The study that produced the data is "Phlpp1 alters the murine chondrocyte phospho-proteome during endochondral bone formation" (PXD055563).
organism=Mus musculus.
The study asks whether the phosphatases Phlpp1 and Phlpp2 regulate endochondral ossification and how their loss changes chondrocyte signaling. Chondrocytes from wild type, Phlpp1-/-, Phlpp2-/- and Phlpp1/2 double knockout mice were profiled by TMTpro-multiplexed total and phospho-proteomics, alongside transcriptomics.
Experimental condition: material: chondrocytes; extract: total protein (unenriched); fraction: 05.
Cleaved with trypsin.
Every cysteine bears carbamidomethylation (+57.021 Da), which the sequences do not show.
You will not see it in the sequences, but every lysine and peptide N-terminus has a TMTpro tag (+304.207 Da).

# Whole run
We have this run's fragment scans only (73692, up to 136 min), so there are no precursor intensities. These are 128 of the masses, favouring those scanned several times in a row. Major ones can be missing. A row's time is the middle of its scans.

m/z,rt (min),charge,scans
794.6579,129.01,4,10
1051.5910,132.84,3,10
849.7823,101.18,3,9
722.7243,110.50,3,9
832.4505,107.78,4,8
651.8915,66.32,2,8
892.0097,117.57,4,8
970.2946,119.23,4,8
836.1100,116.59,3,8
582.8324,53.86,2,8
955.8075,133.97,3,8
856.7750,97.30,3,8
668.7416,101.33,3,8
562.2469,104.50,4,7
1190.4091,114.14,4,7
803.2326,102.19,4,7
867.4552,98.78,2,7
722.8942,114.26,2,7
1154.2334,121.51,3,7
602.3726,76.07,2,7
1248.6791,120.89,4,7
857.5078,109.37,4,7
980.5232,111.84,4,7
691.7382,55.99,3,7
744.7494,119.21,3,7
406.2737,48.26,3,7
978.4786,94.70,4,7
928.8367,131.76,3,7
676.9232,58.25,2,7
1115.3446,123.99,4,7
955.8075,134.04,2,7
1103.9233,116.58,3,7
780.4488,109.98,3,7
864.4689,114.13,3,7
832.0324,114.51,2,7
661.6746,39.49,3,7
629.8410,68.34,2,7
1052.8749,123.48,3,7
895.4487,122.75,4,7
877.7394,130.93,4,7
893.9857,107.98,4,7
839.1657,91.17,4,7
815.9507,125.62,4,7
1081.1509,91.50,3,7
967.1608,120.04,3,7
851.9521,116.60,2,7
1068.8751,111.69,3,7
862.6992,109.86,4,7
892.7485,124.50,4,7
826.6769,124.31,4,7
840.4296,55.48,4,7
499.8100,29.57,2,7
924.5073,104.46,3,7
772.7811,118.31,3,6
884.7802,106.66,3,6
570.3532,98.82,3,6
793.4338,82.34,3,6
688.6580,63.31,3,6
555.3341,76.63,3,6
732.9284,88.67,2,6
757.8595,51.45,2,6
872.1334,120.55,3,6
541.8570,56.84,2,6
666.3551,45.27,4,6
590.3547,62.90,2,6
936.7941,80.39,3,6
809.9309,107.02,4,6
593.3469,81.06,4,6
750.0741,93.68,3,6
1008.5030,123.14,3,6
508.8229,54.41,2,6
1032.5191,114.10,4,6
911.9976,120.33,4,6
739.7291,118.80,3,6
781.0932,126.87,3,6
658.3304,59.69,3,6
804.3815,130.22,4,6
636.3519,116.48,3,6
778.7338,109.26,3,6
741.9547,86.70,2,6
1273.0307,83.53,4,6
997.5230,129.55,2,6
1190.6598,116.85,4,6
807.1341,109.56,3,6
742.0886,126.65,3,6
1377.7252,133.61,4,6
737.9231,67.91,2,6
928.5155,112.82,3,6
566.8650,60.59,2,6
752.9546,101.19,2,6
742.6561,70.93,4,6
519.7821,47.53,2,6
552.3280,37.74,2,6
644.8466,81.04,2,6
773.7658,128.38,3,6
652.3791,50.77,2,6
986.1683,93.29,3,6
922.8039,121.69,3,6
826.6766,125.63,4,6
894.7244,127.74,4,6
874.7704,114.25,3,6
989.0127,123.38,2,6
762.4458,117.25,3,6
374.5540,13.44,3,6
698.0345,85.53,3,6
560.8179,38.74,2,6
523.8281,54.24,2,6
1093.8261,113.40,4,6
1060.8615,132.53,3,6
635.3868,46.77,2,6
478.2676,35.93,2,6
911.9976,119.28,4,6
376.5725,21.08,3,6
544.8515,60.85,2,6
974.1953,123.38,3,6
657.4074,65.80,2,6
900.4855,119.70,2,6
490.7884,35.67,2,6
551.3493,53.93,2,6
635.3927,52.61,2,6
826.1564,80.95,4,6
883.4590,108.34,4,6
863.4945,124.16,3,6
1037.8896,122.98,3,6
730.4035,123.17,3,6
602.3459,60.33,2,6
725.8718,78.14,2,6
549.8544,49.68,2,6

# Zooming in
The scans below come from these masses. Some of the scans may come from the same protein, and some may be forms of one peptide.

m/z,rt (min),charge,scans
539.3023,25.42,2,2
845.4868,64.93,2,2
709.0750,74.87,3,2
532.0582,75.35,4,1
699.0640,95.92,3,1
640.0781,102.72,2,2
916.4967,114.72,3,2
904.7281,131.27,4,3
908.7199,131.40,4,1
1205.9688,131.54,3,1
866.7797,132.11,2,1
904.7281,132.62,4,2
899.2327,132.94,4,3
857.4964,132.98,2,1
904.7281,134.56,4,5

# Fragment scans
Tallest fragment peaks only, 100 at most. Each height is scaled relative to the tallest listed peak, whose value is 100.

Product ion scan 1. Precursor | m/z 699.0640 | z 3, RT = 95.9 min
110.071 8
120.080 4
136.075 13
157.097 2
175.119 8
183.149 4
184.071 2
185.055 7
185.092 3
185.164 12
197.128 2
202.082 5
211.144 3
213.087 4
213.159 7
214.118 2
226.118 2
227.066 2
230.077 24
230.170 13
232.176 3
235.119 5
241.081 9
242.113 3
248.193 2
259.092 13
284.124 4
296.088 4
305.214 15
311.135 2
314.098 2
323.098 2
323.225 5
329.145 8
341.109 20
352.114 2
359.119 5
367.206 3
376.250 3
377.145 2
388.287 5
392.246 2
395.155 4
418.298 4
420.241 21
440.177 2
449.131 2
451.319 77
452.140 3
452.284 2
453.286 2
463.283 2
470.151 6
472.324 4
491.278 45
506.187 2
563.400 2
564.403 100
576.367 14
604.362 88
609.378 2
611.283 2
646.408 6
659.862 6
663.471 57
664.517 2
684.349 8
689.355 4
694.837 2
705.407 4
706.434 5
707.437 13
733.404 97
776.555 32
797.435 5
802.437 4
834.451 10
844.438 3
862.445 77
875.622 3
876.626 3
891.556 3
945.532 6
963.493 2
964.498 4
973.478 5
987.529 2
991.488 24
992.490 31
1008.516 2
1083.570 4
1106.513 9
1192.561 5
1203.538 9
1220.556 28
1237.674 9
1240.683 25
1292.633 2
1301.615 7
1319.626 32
Peptide call: DALEEEDNVLVLK
Estimated probability: 99%
From: Protein disulfide-isomerase (P4hb, P09103)
Fragment matches: y1 451.319, y2 564.403, y3 663.471, y4 776.555, y5 875.622, b1 420.241, b2 491.278, b3 604.362, b4 733.404, b5 862.445, b6 991.488, b7 1106.513, b8 1220.556, b9 1319.626, b5-H2O 844.438, b6-H2O 973.478, b8-NH3 1203.538, b9-H2O 1301.615, a1 392.246, a2 463.283, a3 576.367, a4 705.407, a5 834.451, a6 963.493, a8 1192.561, int. VL-CO 185.164, int. DN-CO 202.082, int. VL 213.159, int. NV 214.118, int. DN 230.077, int. EE-H2O 241.081, int. EE 259.092, int. DNV 329.145, int. EDN-H2O 341.109, int. EDN 359.119, intact tag 305.214, y5 13C 876.626

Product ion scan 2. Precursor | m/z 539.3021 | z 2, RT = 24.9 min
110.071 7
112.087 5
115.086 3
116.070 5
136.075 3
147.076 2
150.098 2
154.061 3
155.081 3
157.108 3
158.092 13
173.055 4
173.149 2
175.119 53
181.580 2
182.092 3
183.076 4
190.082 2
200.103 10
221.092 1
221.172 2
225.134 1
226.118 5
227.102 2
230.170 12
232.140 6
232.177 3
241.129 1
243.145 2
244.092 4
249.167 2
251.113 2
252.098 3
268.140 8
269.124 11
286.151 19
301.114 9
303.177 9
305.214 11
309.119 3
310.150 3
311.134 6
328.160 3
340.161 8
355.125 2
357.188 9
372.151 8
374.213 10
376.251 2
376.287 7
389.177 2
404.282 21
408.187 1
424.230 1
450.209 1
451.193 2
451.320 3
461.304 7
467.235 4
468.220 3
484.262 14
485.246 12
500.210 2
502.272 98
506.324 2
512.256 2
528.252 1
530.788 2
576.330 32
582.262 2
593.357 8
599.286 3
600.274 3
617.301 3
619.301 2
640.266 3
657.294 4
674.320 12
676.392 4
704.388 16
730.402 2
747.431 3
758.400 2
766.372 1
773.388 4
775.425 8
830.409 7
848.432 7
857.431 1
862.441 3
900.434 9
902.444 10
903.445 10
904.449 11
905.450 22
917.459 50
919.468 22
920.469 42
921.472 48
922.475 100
Peptide call: VGDQAQR
Estimated probability: 99%
From: Actin-related protein 3 (Actr3, Q99JY9)
Fragment matches: y1 175.119, y2 303.177, y3 374.213, y4 502.272, y5 617.301, y6 674.320, b1 404.282, b2 461.304, b3 576.330, b4 704.388, b5 775.425, y1-H2O 157.108, y1-NH3 158.092, y2-NH3 286.151, y3-NH3 357.188, y4-H2O 484.262, y4-NH3 485.246, y5-H2O 599.286, y5-NH3 600.274, y6-NH3 657.294, b5-NH3 758.400, a1 376.287, a4 676.392, a5 747.431, p-NH3 2+ 530.788, int. GDQ 301.114, int. QAQ 328.160, int. GDQA 372.151, imm. R-NH3 112.087, intact tag 305.214

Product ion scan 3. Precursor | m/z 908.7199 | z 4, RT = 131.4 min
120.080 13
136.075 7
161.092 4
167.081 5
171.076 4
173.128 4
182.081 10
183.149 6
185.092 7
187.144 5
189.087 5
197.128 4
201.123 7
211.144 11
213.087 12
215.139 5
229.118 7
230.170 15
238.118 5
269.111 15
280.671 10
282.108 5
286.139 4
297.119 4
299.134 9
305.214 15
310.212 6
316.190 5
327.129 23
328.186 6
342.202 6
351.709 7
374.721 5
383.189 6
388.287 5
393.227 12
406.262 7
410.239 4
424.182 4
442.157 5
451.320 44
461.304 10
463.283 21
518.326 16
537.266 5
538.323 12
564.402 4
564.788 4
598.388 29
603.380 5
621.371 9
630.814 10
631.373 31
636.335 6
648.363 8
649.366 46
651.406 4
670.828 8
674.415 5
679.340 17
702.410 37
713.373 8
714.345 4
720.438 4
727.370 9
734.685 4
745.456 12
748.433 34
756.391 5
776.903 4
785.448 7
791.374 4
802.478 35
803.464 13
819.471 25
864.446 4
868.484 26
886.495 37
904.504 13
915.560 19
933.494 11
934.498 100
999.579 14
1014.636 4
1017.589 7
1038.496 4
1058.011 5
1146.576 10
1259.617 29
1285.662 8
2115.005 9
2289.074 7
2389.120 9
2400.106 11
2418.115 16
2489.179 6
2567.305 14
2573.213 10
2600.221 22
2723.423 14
Peptide call: TGPAATTLSDTAAAESLVDSSEVTVIGFFK with a calcium ion in place of two protons (+37.947 Da); the site is not settled
Estimated probability: 90%
From: Protein disulfide-isomerase (P4hb, P09103)
Fragment matches: y1 451.320, y2 598.388, y3 745.456, y4 802.478, y5 915.560, y6 1014.636, b1 406.262, b2 463.283, b4 631.373, b5 702.410, b6 803.464, b7 904.504, b8 1017.589, b19 2115.005, b21 2289.074, b22 2418.115, y4-NH3 2+ 393.227, b6-H2O 785.448, b7-H2O 886.495, b8-H2O 999.579, b22-H2O 2400.106, b24-H2O 2600.221, a4 603.380, a5 674.415, int. LVD 328.186, imm. F 120.080, intact tag 305.214

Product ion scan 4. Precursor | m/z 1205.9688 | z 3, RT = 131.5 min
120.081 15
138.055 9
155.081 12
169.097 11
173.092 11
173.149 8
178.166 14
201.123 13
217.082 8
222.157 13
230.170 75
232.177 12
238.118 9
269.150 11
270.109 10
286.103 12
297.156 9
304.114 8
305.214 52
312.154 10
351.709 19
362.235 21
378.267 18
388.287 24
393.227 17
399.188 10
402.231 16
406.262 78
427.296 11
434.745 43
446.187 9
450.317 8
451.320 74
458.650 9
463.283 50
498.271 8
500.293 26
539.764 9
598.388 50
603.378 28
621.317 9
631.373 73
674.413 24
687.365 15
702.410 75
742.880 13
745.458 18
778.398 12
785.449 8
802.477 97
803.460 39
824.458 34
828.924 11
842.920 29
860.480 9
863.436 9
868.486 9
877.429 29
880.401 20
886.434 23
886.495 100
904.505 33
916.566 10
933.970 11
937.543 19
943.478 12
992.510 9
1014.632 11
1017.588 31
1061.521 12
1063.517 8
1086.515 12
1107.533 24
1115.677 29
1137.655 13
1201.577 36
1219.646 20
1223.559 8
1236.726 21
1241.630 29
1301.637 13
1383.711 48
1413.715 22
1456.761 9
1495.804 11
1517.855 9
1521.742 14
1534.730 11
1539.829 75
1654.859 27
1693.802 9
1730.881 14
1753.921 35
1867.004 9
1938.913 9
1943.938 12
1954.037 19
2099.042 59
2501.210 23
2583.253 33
Peptide call: unidentified

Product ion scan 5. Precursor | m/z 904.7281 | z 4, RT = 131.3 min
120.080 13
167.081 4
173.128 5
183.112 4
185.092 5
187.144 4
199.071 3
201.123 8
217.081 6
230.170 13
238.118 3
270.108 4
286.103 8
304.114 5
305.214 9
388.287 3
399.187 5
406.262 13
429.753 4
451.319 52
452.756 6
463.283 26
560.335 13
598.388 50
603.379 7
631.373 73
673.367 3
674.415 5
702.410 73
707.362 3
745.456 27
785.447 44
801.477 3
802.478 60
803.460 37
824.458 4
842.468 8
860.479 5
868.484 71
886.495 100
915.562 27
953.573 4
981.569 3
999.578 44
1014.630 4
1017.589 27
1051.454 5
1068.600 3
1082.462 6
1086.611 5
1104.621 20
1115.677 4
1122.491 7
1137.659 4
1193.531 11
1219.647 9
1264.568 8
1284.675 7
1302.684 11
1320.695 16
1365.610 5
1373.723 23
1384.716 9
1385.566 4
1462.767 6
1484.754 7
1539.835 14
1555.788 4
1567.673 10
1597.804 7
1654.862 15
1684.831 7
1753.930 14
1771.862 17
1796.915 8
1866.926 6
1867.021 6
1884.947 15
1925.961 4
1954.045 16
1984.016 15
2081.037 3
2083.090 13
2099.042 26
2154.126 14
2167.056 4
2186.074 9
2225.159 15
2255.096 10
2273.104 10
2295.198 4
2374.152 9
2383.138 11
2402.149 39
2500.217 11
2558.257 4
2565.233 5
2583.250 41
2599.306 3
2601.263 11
Compared with scan 3, this peptide measures about 15.97 Da lighter. Shared peaks include scan 3's b6, b8, y1, y2, y3, y4, y5 and y6. Moved by the same mass: scan 3's b19 to 2099.042, b21 to 2273.104, b22 to 2402.149.
Peptide call: TGPAATTLSDTAAAESLVDSSEVTVIGFFK and a sodium ion in place of a proton (+21.982 Da), position not fixed by the fragments
Estimated probability: 90%
From: Protein disulfide-isomerase (P4hb, P09103)
Fragment matches: y1 451.319, y2 598.388, y3 745.456, y4 802.478, y5 915.562, y6 1014.630, y7 1115.677, y16 2083.090, y17 2154.126, y18 2225.159, y22 2599.306, b1 406.262, b2 463.283, b3 560.335, b4 631.373, b5 702.410, b6 803.460, b8 1017.589, b9 1104.621, b10 1219.647, b11 1320.695, b13 1462.767, b15 1684.831, b16 1771.862, b17 1884.947, b18 1984.016, b19 2099.042, b20 2186.074, b21 2273.104, b22 2402.149, y26-NH3 2+ 1484.754, b6-H2O 785.447, b7-H2O 886.495, b8-H2O 999.578, b9-H2O 1086.611, b11-H2O 1302.684, b12-H2O 1373.723, b17-H2O 1866.926, b19-H2O 2081.037, b21-H2O 2255.096, a4 603.379, a5 674.415, a22 2374.152, int. LS-CO 173.128, int. LS-H2O 183.112, int. DT-H2O 199.071, int. LS 201.123, int. DT 217.081, int. SDT-H2O 286.103, int. SDT 304.114, imm. F 120.080, intact tag 305.214

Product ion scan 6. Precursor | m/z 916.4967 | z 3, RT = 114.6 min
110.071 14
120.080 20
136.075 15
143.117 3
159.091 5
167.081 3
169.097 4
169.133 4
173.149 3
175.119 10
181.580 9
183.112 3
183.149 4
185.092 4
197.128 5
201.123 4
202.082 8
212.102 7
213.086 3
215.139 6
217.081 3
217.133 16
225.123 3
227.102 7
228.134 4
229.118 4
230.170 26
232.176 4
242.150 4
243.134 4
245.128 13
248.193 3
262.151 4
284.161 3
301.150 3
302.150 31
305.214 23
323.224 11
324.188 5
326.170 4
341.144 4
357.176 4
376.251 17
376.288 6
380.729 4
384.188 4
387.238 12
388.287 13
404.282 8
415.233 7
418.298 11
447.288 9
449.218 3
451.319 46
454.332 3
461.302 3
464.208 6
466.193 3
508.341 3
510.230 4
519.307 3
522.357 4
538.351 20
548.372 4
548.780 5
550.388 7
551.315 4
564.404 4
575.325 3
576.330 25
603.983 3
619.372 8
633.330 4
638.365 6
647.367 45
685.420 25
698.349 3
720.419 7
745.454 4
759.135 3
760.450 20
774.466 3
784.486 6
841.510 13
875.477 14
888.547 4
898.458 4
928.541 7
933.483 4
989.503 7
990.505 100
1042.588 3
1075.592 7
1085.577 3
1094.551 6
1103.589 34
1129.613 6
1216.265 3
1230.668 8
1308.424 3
Peptide call: AAEAIDDIPFGITSNSGVFSK
Estimated probability: 99%
From: Protein disulfide-isomerase (P4hb, P09103)
Fragment matches: y1 451.319, y2 538.351, y3 685.420, y4 784.486, y5 841.510, y6 928.541, y7 1042.588, y8 1129.613, y9 1230.668, b1 376.251, b2 447.288, b3 576.330, b4 647.367, b5 760.450, b6 875.477, b7 990.505, b8 1103.589, b8-H2O 1085.577, a4 619.372, a8 1075.592, int. IT-H2O 197.128, int. ID-CO 201.123, int. SN 202.082, int. IT 215.139, int. PF-CO 217.133, int. ID 229.118, int. PF 245.128, int. PFG 302.150, int. DIP 326.170, int. IPFG 415.233, imm. F 120.080, intact tag 305.214

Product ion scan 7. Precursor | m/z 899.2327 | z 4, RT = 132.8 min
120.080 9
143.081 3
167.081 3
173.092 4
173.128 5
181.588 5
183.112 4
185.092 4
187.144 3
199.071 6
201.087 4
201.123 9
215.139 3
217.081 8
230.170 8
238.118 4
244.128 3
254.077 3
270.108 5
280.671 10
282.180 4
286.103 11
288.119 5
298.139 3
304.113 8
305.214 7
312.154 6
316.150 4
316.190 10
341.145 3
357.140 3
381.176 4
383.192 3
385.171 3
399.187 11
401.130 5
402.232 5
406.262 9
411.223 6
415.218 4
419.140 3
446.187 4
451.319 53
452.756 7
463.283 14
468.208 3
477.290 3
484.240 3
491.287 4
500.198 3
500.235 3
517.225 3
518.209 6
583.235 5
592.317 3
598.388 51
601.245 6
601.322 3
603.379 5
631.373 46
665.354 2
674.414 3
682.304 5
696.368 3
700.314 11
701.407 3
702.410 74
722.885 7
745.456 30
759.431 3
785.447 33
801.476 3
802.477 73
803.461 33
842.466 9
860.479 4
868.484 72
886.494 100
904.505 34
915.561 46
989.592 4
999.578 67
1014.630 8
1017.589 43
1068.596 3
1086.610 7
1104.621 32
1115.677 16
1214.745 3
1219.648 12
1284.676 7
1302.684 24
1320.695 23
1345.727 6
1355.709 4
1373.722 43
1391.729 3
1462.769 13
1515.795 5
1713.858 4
Relative to scan 5, this peptide measures about 21.98 Da lighter. Shared peaks include scan 5's b13, y1, y2, y3, y4, y5, y6 and y7.
Peptide call: TGPAATTLSDTAAAESLVDSSEVTVIGFFK
Estimated probability: 99%
From: Protein disulfide-isomerase (P4hb, P09103)
Fragment matches: y1 451.319, y2 598.388, y3 745.456, y4 802.477, y5 915.561, y6 1014.630, y7 1115.677, y8 1214.745, y11 2+ 759.431, b1 406.262, b2 463.283, b4 631.373, b5 702.410, b6 803.461, b7 904.505, b8 1017.589, b9 1104.621, b10 1219.648, b11 1320.695, b12 1391.729, b13 1462.769, b6-H2O 785.447, b7-H2O 886.494, b8-H2O 999.578, b9-H2O 1086.610, b11-H2O 1302.684, b12-H2O 1373.722, b14-H2O 1515.795, a4 603.379, a5 674.414, a8 989.592, int. AA 143.081, int. AT 173.092, int. LS-CO 173.128, int. LS-H2O 183.112, int. TL-CO 187.144, int. DT-H2O 199.071, int. AE 201.087, int. LS 201.123, int. TL 215.139, int. DT 217.081, int. AAT 244.128, int. DTA-H2O 270.108, int. SDT-H2O 286.103, int. DTA 288.119, int. LSD-H2O 298.139, int. SDT 304.113, int. LSD 316.150, int. SLVD 415.218, int. DSSE 419.140, imm. F 120.080, intact tag 305.214

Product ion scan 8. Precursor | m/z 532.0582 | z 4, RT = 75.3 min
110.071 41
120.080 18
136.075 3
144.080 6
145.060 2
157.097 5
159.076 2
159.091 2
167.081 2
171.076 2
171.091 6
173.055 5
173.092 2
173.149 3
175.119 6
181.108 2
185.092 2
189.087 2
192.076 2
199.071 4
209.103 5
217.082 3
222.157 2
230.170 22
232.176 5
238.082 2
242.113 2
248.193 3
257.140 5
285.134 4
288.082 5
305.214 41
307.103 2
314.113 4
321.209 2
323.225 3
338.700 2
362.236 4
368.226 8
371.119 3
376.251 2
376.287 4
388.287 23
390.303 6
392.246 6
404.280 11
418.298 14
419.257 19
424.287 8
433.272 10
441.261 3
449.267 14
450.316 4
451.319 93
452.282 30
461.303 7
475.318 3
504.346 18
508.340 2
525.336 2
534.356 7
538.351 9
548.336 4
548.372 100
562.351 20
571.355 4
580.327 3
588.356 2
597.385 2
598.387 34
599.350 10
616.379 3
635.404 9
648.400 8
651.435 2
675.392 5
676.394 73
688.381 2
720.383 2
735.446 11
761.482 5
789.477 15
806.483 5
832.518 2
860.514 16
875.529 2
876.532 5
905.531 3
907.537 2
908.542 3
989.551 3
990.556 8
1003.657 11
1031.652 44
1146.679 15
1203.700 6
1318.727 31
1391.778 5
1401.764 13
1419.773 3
Peptide call: FFKN[Deamidated]GDTASPK
Estimated probability: 99%
From: Protein disulfide-isomerase (P4hb, P09103)
Fragment matches: y1 451.319, y2 548.372, y3 635.404, b1 452.282, b2 599.350, b3 1031.652, b4 1146.679, b5 1203.700, b6 1318.727, b7 1419.773, y5-H2O 789.477, b7-H2O 1401.764, a1 424.287, a2 571.355, a3 1003.657, a7 1391.778, int. N[Deamidated]G-CO 145.060, int. SP-CO 157.097, int. AS 159.076, int. SP-H2O 167.081, int. N[Deamidated]G 173.055, int. TA 173.092, int. SP 185.092, int. DT-CO 189.087, int. DT-H2O 199.071, int. DT 217.082, int. N[Deamidated]GD 288.082, int. KN[Deamidated] 548.336, int. KN[Deamidated]GD 720.383, imm. F 120.080, intact tag 305.214

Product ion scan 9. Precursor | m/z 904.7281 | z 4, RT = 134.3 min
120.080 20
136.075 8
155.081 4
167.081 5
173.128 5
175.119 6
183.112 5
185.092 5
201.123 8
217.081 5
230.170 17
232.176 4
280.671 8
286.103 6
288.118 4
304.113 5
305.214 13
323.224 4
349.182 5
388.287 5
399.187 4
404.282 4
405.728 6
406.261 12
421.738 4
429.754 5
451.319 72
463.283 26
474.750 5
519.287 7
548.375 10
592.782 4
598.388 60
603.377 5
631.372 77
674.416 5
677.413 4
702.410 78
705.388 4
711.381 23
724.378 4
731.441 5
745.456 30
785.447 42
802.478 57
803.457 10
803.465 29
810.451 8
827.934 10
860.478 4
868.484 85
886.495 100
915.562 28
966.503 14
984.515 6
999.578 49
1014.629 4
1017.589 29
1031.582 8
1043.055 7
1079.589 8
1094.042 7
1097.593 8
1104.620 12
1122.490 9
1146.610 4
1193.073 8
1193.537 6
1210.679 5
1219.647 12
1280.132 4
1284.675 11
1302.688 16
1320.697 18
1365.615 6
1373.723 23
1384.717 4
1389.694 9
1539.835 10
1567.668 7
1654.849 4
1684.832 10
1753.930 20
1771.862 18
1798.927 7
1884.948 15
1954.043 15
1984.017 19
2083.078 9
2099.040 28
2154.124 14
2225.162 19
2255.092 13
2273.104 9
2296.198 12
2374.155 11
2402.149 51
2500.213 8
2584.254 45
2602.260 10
Same precursor as scan 5, but 3 min later. Shared peaks include that scan's y2, y3, y4, y5, y6, y16, y17 and y18.
Peptide call: TGPAATTLSDTAAAESLVDSSEVTVIGFFK and a sodium ion in place of a proton (+21.982 Da), position not fixed by the fragments
Estimated probability: 90%
From: Protein disulfide-isomerase (P4hb, P09103)
Fragment matches: y1 451.319, y2 598.388, y3 745.456, y4 802.478, y5 915.562, y6 1014.629, y16 2083.078, y17 2154.124, y18 2225.162, y19 2296.198, b1 406.261, b2 463.283, b4 631.372, b5 702.410, b6 803.457, b8 1017.589, b9 1104.620, b10 1219.647, b11 1320.697, b15 1684.832, b16 1771.862, b17 1884.948, b18 1984.017, b19 2099.040, b21 2273.104, b22 2402.149, b24 2602.260, b6-H2O 785.447, b7-H2O 886.495, b8-H2O 999.578, b11-H2O 1302.688, b12-H2O 1373.723, b21-H2O 2255.092, b24-H2O 2584.254, a4 603.377, a5 674.416, a22 2374.155, int. GP 155.081, int. LS-CO 173.128, int. LS-H2O 183.112, int. LS 201.123, int. DT 217.081, int. SDT-H2O 286.103, int. DTA 288.118, int. SDT 304.113, imm. F 120.080, intact tag 305.214

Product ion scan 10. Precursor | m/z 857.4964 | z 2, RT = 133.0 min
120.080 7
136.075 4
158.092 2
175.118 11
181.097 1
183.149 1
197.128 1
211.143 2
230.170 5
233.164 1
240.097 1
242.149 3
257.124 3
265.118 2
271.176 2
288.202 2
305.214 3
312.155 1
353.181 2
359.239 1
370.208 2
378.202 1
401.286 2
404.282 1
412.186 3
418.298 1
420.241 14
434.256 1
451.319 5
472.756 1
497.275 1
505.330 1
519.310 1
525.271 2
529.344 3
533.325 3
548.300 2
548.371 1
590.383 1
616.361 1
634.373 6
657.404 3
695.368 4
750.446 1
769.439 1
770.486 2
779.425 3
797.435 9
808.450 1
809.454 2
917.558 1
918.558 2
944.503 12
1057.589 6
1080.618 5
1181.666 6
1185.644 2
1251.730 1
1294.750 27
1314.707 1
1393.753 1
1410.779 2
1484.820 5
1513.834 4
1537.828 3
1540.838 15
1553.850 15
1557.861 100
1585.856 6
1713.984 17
Peptide call: DITYFIQQLLR
Estimated probability: 99%
From: Actin-related protein 3 (Actr3, Q99JY9) (or a close relative)
Fragment matches: y1 175.118, y2 288.202, y3 401.286, y4 529.344, y5 657.404, y6 770.486, y7 917.558, y8 1080.618, y9 1181.666, y10 1294.750, b1 420.241, b2 533.325, b3 634.373, b4 797.435, b5 944.503, b6 1057.589, b7 1185.644, y1-NH3 158.092, y2-NH3 271.176, b3-H2O 616.361, b4-H2O 779.425, a2 505.330, a4 769.439, p 1713.984, int. IQQ 370.208, int. ITY 378.202, int. TYF 412.186, int. ITYF 525.271, imm. F 120.080, imm. Y 136.075, intact tag 305.214

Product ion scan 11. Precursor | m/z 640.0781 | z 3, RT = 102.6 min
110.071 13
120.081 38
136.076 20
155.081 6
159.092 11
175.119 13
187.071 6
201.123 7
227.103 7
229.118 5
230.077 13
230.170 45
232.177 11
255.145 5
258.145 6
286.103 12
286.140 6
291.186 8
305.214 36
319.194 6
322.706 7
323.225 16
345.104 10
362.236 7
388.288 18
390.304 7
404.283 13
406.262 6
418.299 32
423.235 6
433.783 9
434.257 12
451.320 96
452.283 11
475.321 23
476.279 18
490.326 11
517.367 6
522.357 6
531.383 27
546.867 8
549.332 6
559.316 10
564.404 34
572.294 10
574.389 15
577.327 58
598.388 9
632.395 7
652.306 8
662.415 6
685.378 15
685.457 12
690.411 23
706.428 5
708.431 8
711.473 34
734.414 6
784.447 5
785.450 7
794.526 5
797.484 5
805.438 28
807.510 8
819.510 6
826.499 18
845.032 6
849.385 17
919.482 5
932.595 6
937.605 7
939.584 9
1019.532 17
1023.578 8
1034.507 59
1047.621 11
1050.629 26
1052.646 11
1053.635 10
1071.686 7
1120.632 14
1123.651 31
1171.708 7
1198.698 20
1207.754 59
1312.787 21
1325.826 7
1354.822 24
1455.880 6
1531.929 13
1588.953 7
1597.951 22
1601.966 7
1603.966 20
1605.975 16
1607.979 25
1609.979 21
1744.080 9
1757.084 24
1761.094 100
Peptide call: EKLLDFIK
Estimated probability: 99%
From: Protein disulfide-isomerase (P4hb, P09103)
Fragment matches: y1 451.320, y2 564.404, y3 711.473, y4 826.499, y5 939.584, b1 434.257, b2 2+ 433.783, b3 2+ 490.326, b4 2+ 546.867, b5 1207.754, b6 1354.822, a1 406.262, imm. F 120.081, intact tag 305.214

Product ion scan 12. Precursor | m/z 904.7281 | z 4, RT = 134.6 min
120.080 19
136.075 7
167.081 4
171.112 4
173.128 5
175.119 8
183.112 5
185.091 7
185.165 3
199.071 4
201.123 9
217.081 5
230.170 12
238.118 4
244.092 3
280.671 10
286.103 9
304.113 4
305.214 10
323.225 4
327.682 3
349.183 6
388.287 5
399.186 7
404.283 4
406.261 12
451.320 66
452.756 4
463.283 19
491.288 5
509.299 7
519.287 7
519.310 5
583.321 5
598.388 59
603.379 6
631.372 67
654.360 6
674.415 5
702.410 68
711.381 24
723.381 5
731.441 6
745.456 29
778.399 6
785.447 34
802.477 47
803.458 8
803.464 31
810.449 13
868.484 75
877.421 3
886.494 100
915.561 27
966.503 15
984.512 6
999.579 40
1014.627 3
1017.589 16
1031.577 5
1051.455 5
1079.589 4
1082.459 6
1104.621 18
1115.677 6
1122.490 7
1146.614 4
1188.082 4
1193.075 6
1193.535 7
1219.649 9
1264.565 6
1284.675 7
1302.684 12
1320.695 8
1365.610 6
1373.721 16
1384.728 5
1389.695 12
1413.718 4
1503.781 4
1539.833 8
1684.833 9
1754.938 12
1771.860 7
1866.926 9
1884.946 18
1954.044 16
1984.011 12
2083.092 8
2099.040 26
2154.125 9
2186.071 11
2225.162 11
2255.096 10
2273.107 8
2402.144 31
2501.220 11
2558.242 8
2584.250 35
Peptide call: no peptide assigned

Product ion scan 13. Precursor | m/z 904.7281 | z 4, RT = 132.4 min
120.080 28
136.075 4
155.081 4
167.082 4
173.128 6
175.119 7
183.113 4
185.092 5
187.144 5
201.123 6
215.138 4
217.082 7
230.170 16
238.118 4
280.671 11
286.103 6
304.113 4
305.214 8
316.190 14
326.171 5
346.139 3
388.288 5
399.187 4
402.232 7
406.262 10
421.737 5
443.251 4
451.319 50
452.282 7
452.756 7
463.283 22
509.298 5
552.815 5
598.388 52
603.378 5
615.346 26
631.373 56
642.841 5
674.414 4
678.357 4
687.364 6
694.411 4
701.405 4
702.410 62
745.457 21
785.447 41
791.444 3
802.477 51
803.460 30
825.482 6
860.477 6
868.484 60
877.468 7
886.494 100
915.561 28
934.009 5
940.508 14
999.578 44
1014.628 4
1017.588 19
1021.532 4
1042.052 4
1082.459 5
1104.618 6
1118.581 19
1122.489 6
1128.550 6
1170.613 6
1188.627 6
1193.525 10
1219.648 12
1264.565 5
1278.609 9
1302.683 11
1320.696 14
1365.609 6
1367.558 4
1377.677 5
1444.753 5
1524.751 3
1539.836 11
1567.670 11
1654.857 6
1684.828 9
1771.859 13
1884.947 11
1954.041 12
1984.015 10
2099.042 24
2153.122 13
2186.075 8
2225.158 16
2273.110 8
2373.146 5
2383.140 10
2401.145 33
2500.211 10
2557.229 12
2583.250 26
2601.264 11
The same precursor as scan 5. A modification may sit on another residue here, which would move the fragments between the two sites. The peaks in common include scan 5's b21, y1, y2, y3, y4, y5, y6 and y18.
Peptide call: TGPAATTLSDTAAAESLVDSSEVTVIGFFK with a sodium ion in place of a proton (+21.982 Da) (unlocalised)
Estimated probability: 90%
From: Protein disulfide-isomerase (P4hb, P09103)
Fragment matches: y1 451.319, y2 598.388, y3 745.457, y4 802.477, y5 915.561, y6 1014.628, y12 1654.857, y13 2+ 877.468, y14 2+ 934.009, y15 1954.041, y16 2+ 1042.052, y18 2225.158, b1 406.262, b2 463.283, b4 631.373, b5 702.410, b6 803.460, b8 1017.588, b9 1104.618, b10 1219.648, b11 1320.696, b19 2099.042, b20 2186.075, b21 2273.110, b6-H2O 785.447, b7-H2O 886.494, b8-H2O 999.578, b11-H2O 1302.683, b13-H2O 1444.753, a4 603.378, a5 674.414, int. GP 155.081, int. LS-CO 173.128, int. LS-H2O 183.113, int. TL-CO 187.144, int. LS 201.123, int. TL 215.138, int. DT 217.082, int. SDT-H2O 286.103, int. SDT 304.113, imm. F 120.080, intact tag 305.214

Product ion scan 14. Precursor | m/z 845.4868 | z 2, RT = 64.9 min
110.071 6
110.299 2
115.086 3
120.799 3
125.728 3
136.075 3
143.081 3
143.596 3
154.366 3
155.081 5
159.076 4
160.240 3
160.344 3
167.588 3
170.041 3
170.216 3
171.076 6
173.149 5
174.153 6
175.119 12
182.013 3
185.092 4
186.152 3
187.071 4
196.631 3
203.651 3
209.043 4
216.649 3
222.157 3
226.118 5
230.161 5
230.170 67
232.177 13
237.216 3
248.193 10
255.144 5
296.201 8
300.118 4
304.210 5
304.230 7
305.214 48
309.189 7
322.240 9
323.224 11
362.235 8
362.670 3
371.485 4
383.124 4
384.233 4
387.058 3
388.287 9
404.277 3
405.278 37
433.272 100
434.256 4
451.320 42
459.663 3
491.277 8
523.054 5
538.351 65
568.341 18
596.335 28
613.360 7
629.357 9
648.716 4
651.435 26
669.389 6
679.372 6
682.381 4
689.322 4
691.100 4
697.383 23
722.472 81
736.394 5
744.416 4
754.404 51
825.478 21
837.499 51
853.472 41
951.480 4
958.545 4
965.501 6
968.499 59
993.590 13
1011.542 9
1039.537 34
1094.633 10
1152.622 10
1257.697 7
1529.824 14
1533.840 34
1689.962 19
Peptide call: QYTGVN[Deamidated]AISK
Estimated probability: 99%
From: Actin-related protein 3 (Actr3, Q99JY9)
Fragment matches: y1 451.320, y2 538.351, y3 651.435, y4 722.472, y5 837.499, y7 993.590, y8 1094.633, y9 1257.697, y9 2+ 629.357, b1 433.272, b2 596.335, b3 697.383, b4 754.404, b5 853.472, b6 968.499, b7 1039.537, b8 1152.622, b3-H2O 679.372, b4-H2O 736.394, b6-NH3 951.480, a1 405.278, a2 568.341, a3 669.389, a5 825.478, a7 1011.542, p 1689.962, int. TG 159.076, int. N[Deamidated]A 187.071, imm. Y 136.075, intact tag 305.214

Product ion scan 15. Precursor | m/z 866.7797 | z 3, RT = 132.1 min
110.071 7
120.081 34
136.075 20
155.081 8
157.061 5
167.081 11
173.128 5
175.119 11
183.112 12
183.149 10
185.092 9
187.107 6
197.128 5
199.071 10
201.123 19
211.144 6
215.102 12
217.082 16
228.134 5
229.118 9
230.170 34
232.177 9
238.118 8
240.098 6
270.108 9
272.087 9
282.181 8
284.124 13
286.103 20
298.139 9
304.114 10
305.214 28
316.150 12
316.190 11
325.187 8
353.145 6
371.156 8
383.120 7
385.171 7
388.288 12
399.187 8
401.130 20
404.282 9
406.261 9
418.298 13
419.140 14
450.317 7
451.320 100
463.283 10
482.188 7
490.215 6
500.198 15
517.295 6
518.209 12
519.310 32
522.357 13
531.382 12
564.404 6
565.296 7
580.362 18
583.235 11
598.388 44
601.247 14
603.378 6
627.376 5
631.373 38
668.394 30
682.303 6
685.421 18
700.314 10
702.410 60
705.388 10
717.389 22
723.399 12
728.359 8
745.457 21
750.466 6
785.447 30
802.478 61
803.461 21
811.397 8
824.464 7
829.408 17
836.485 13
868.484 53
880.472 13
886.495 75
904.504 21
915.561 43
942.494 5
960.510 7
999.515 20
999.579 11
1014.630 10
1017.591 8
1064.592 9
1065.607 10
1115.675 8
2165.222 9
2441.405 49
Relative to scan 7, this peptide measures about 995.58 Da lighter. Shared peaks include scan 7's b1, b2, b4, b5, b6, b7 and b8.
Peptide call: TGPAATTLSDTAAAESLVDSSEVT
Estimated probability: 85%
Runners-up: anything else, 15%
From: Protein disulfide-isomerase (P4hb, P09103)
Fragment matches: b1 406.261, b2 463.283, b4 631.373, b5 702.410, b6 803.461, b7 904.504, b8 1017.591, y2-H2O 201.123, b6-H2O 785.447, b7-H2O 886.495, b8-H2O 999.579, a4 603.378, intact tag 305.214

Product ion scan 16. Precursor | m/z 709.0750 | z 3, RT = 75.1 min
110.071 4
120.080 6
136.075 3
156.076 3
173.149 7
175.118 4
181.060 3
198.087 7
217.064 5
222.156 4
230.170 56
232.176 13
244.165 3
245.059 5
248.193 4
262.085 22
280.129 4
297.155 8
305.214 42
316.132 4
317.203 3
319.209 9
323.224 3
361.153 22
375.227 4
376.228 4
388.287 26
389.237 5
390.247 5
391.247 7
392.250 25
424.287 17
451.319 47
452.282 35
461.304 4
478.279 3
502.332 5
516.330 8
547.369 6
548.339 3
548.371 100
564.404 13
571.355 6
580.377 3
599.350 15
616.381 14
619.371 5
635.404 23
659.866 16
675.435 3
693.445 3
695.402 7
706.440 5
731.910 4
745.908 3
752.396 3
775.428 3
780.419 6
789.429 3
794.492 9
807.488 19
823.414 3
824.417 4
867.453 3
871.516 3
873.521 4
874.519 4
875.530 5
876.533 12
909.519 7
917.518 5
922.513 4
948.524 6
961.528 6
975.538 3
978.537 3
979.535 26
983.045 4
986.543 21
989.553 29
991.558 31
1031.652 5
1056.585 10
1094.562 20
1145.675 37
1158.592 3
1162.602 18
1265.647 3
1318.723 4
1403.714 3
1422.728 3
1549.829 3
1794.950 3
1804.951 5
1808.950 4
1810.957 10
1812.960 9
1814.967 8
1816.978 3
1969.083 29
Same neutral mass as scan 8, at another charge and at about the same time. Recurring here: that scan's b1, b2, b3, b6, y1, y2 and y3.
Peptide call: FFKN[Deamidated]GDTASPK
Estimated probability: 99%
From: Protein disulfide-isomerase (P4hb, P09103)
Fragment matches: y1 451.319, y2 548.371, y3 635.404, y4 706.440, y5 807.488, y6 922.513, y7 979.535, y8 1094.562, b1 452.282, b2 599.350, b3 1031.652, b3 2+ 516.330, b6 1318.723, b6 2+ 659.866, b8 2+ 745.908, b9 2+ 789.429, y7-H2O 961.528, b9-H2O 2+ 780.419, a1 424.287, a2 571.355, int. FKN[Deamidated] 695.402, imm. F 120.080, intact tag 305.214

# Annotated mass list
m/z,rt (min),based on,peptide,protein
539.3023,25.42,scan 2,VGDQAQR,Actr3
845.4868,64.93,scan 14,QYTGVN[Deamidated]AISK,Actr3
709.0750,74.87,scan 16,FFKN[Deamidated]GDTASPK,P4hb
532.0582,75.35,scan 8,FFKN[Deamidated]GDTASPK,P4hb
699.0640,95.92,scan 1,DALEEEDNVLVLK,P4hb
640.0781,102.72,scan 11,EKLLDFIK,P4hb
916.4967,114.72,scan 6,AAEAIDDIPFGITSNSGVFSK,P4hb
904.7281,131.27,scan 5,TGPAATTLSDTAAAESLVDSSEVTVIGFFK + a sodium ion in place of a proton (+21.982 Da) (site open),P4hb
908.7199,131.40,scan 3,TGPAATTLSDTAAAESLVDSSEVTVIGFFK with a calcium ion in place of two protons (+37.947 Da); the site is not settled,P4hb
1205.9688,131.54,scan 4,not assigned,-
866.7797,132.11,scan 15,TGPAATTLSDTAAAESLVDSSEVT,P4hb
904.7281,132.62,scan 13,TGPAATTLSDTAAAESLVDSSEVTVIGFFK with a sodium ion in place of a proton (+21.982 Da) (unlocalised),P4hb
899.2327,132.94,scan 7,TGPAATTLSDTAAAESLVDSSEVTVIGFFK,P4hb
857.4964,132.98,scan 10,DITYFIQQLLR,Actr3 (or a close relative)
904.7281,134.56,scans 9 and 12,TGPAATTLSDTAAAESLVDSSEVTVIGFFK + a sodium ion in place of a proton (+21.982 Da) (site open),P4hb

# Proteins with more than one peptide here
- Scans 1, 3, 5, 6, 7, 8, 9, 11, 13, 15 and 16: 6 peptides of Protein disulfide-isomerase (P4hb, P09103). These scans cover residues 20-32, 106-116, 135-164, 177-197 and 225-232 of its 509 residues.
- Scans 2, 10 and 14: 3 peptides of Actin-related protein 3 (Actr3, Q99JY9). These scans cover residues 43-49, 199-209 and 255-264 of its 418 residues. 1 of the peptides could also come from a close relative.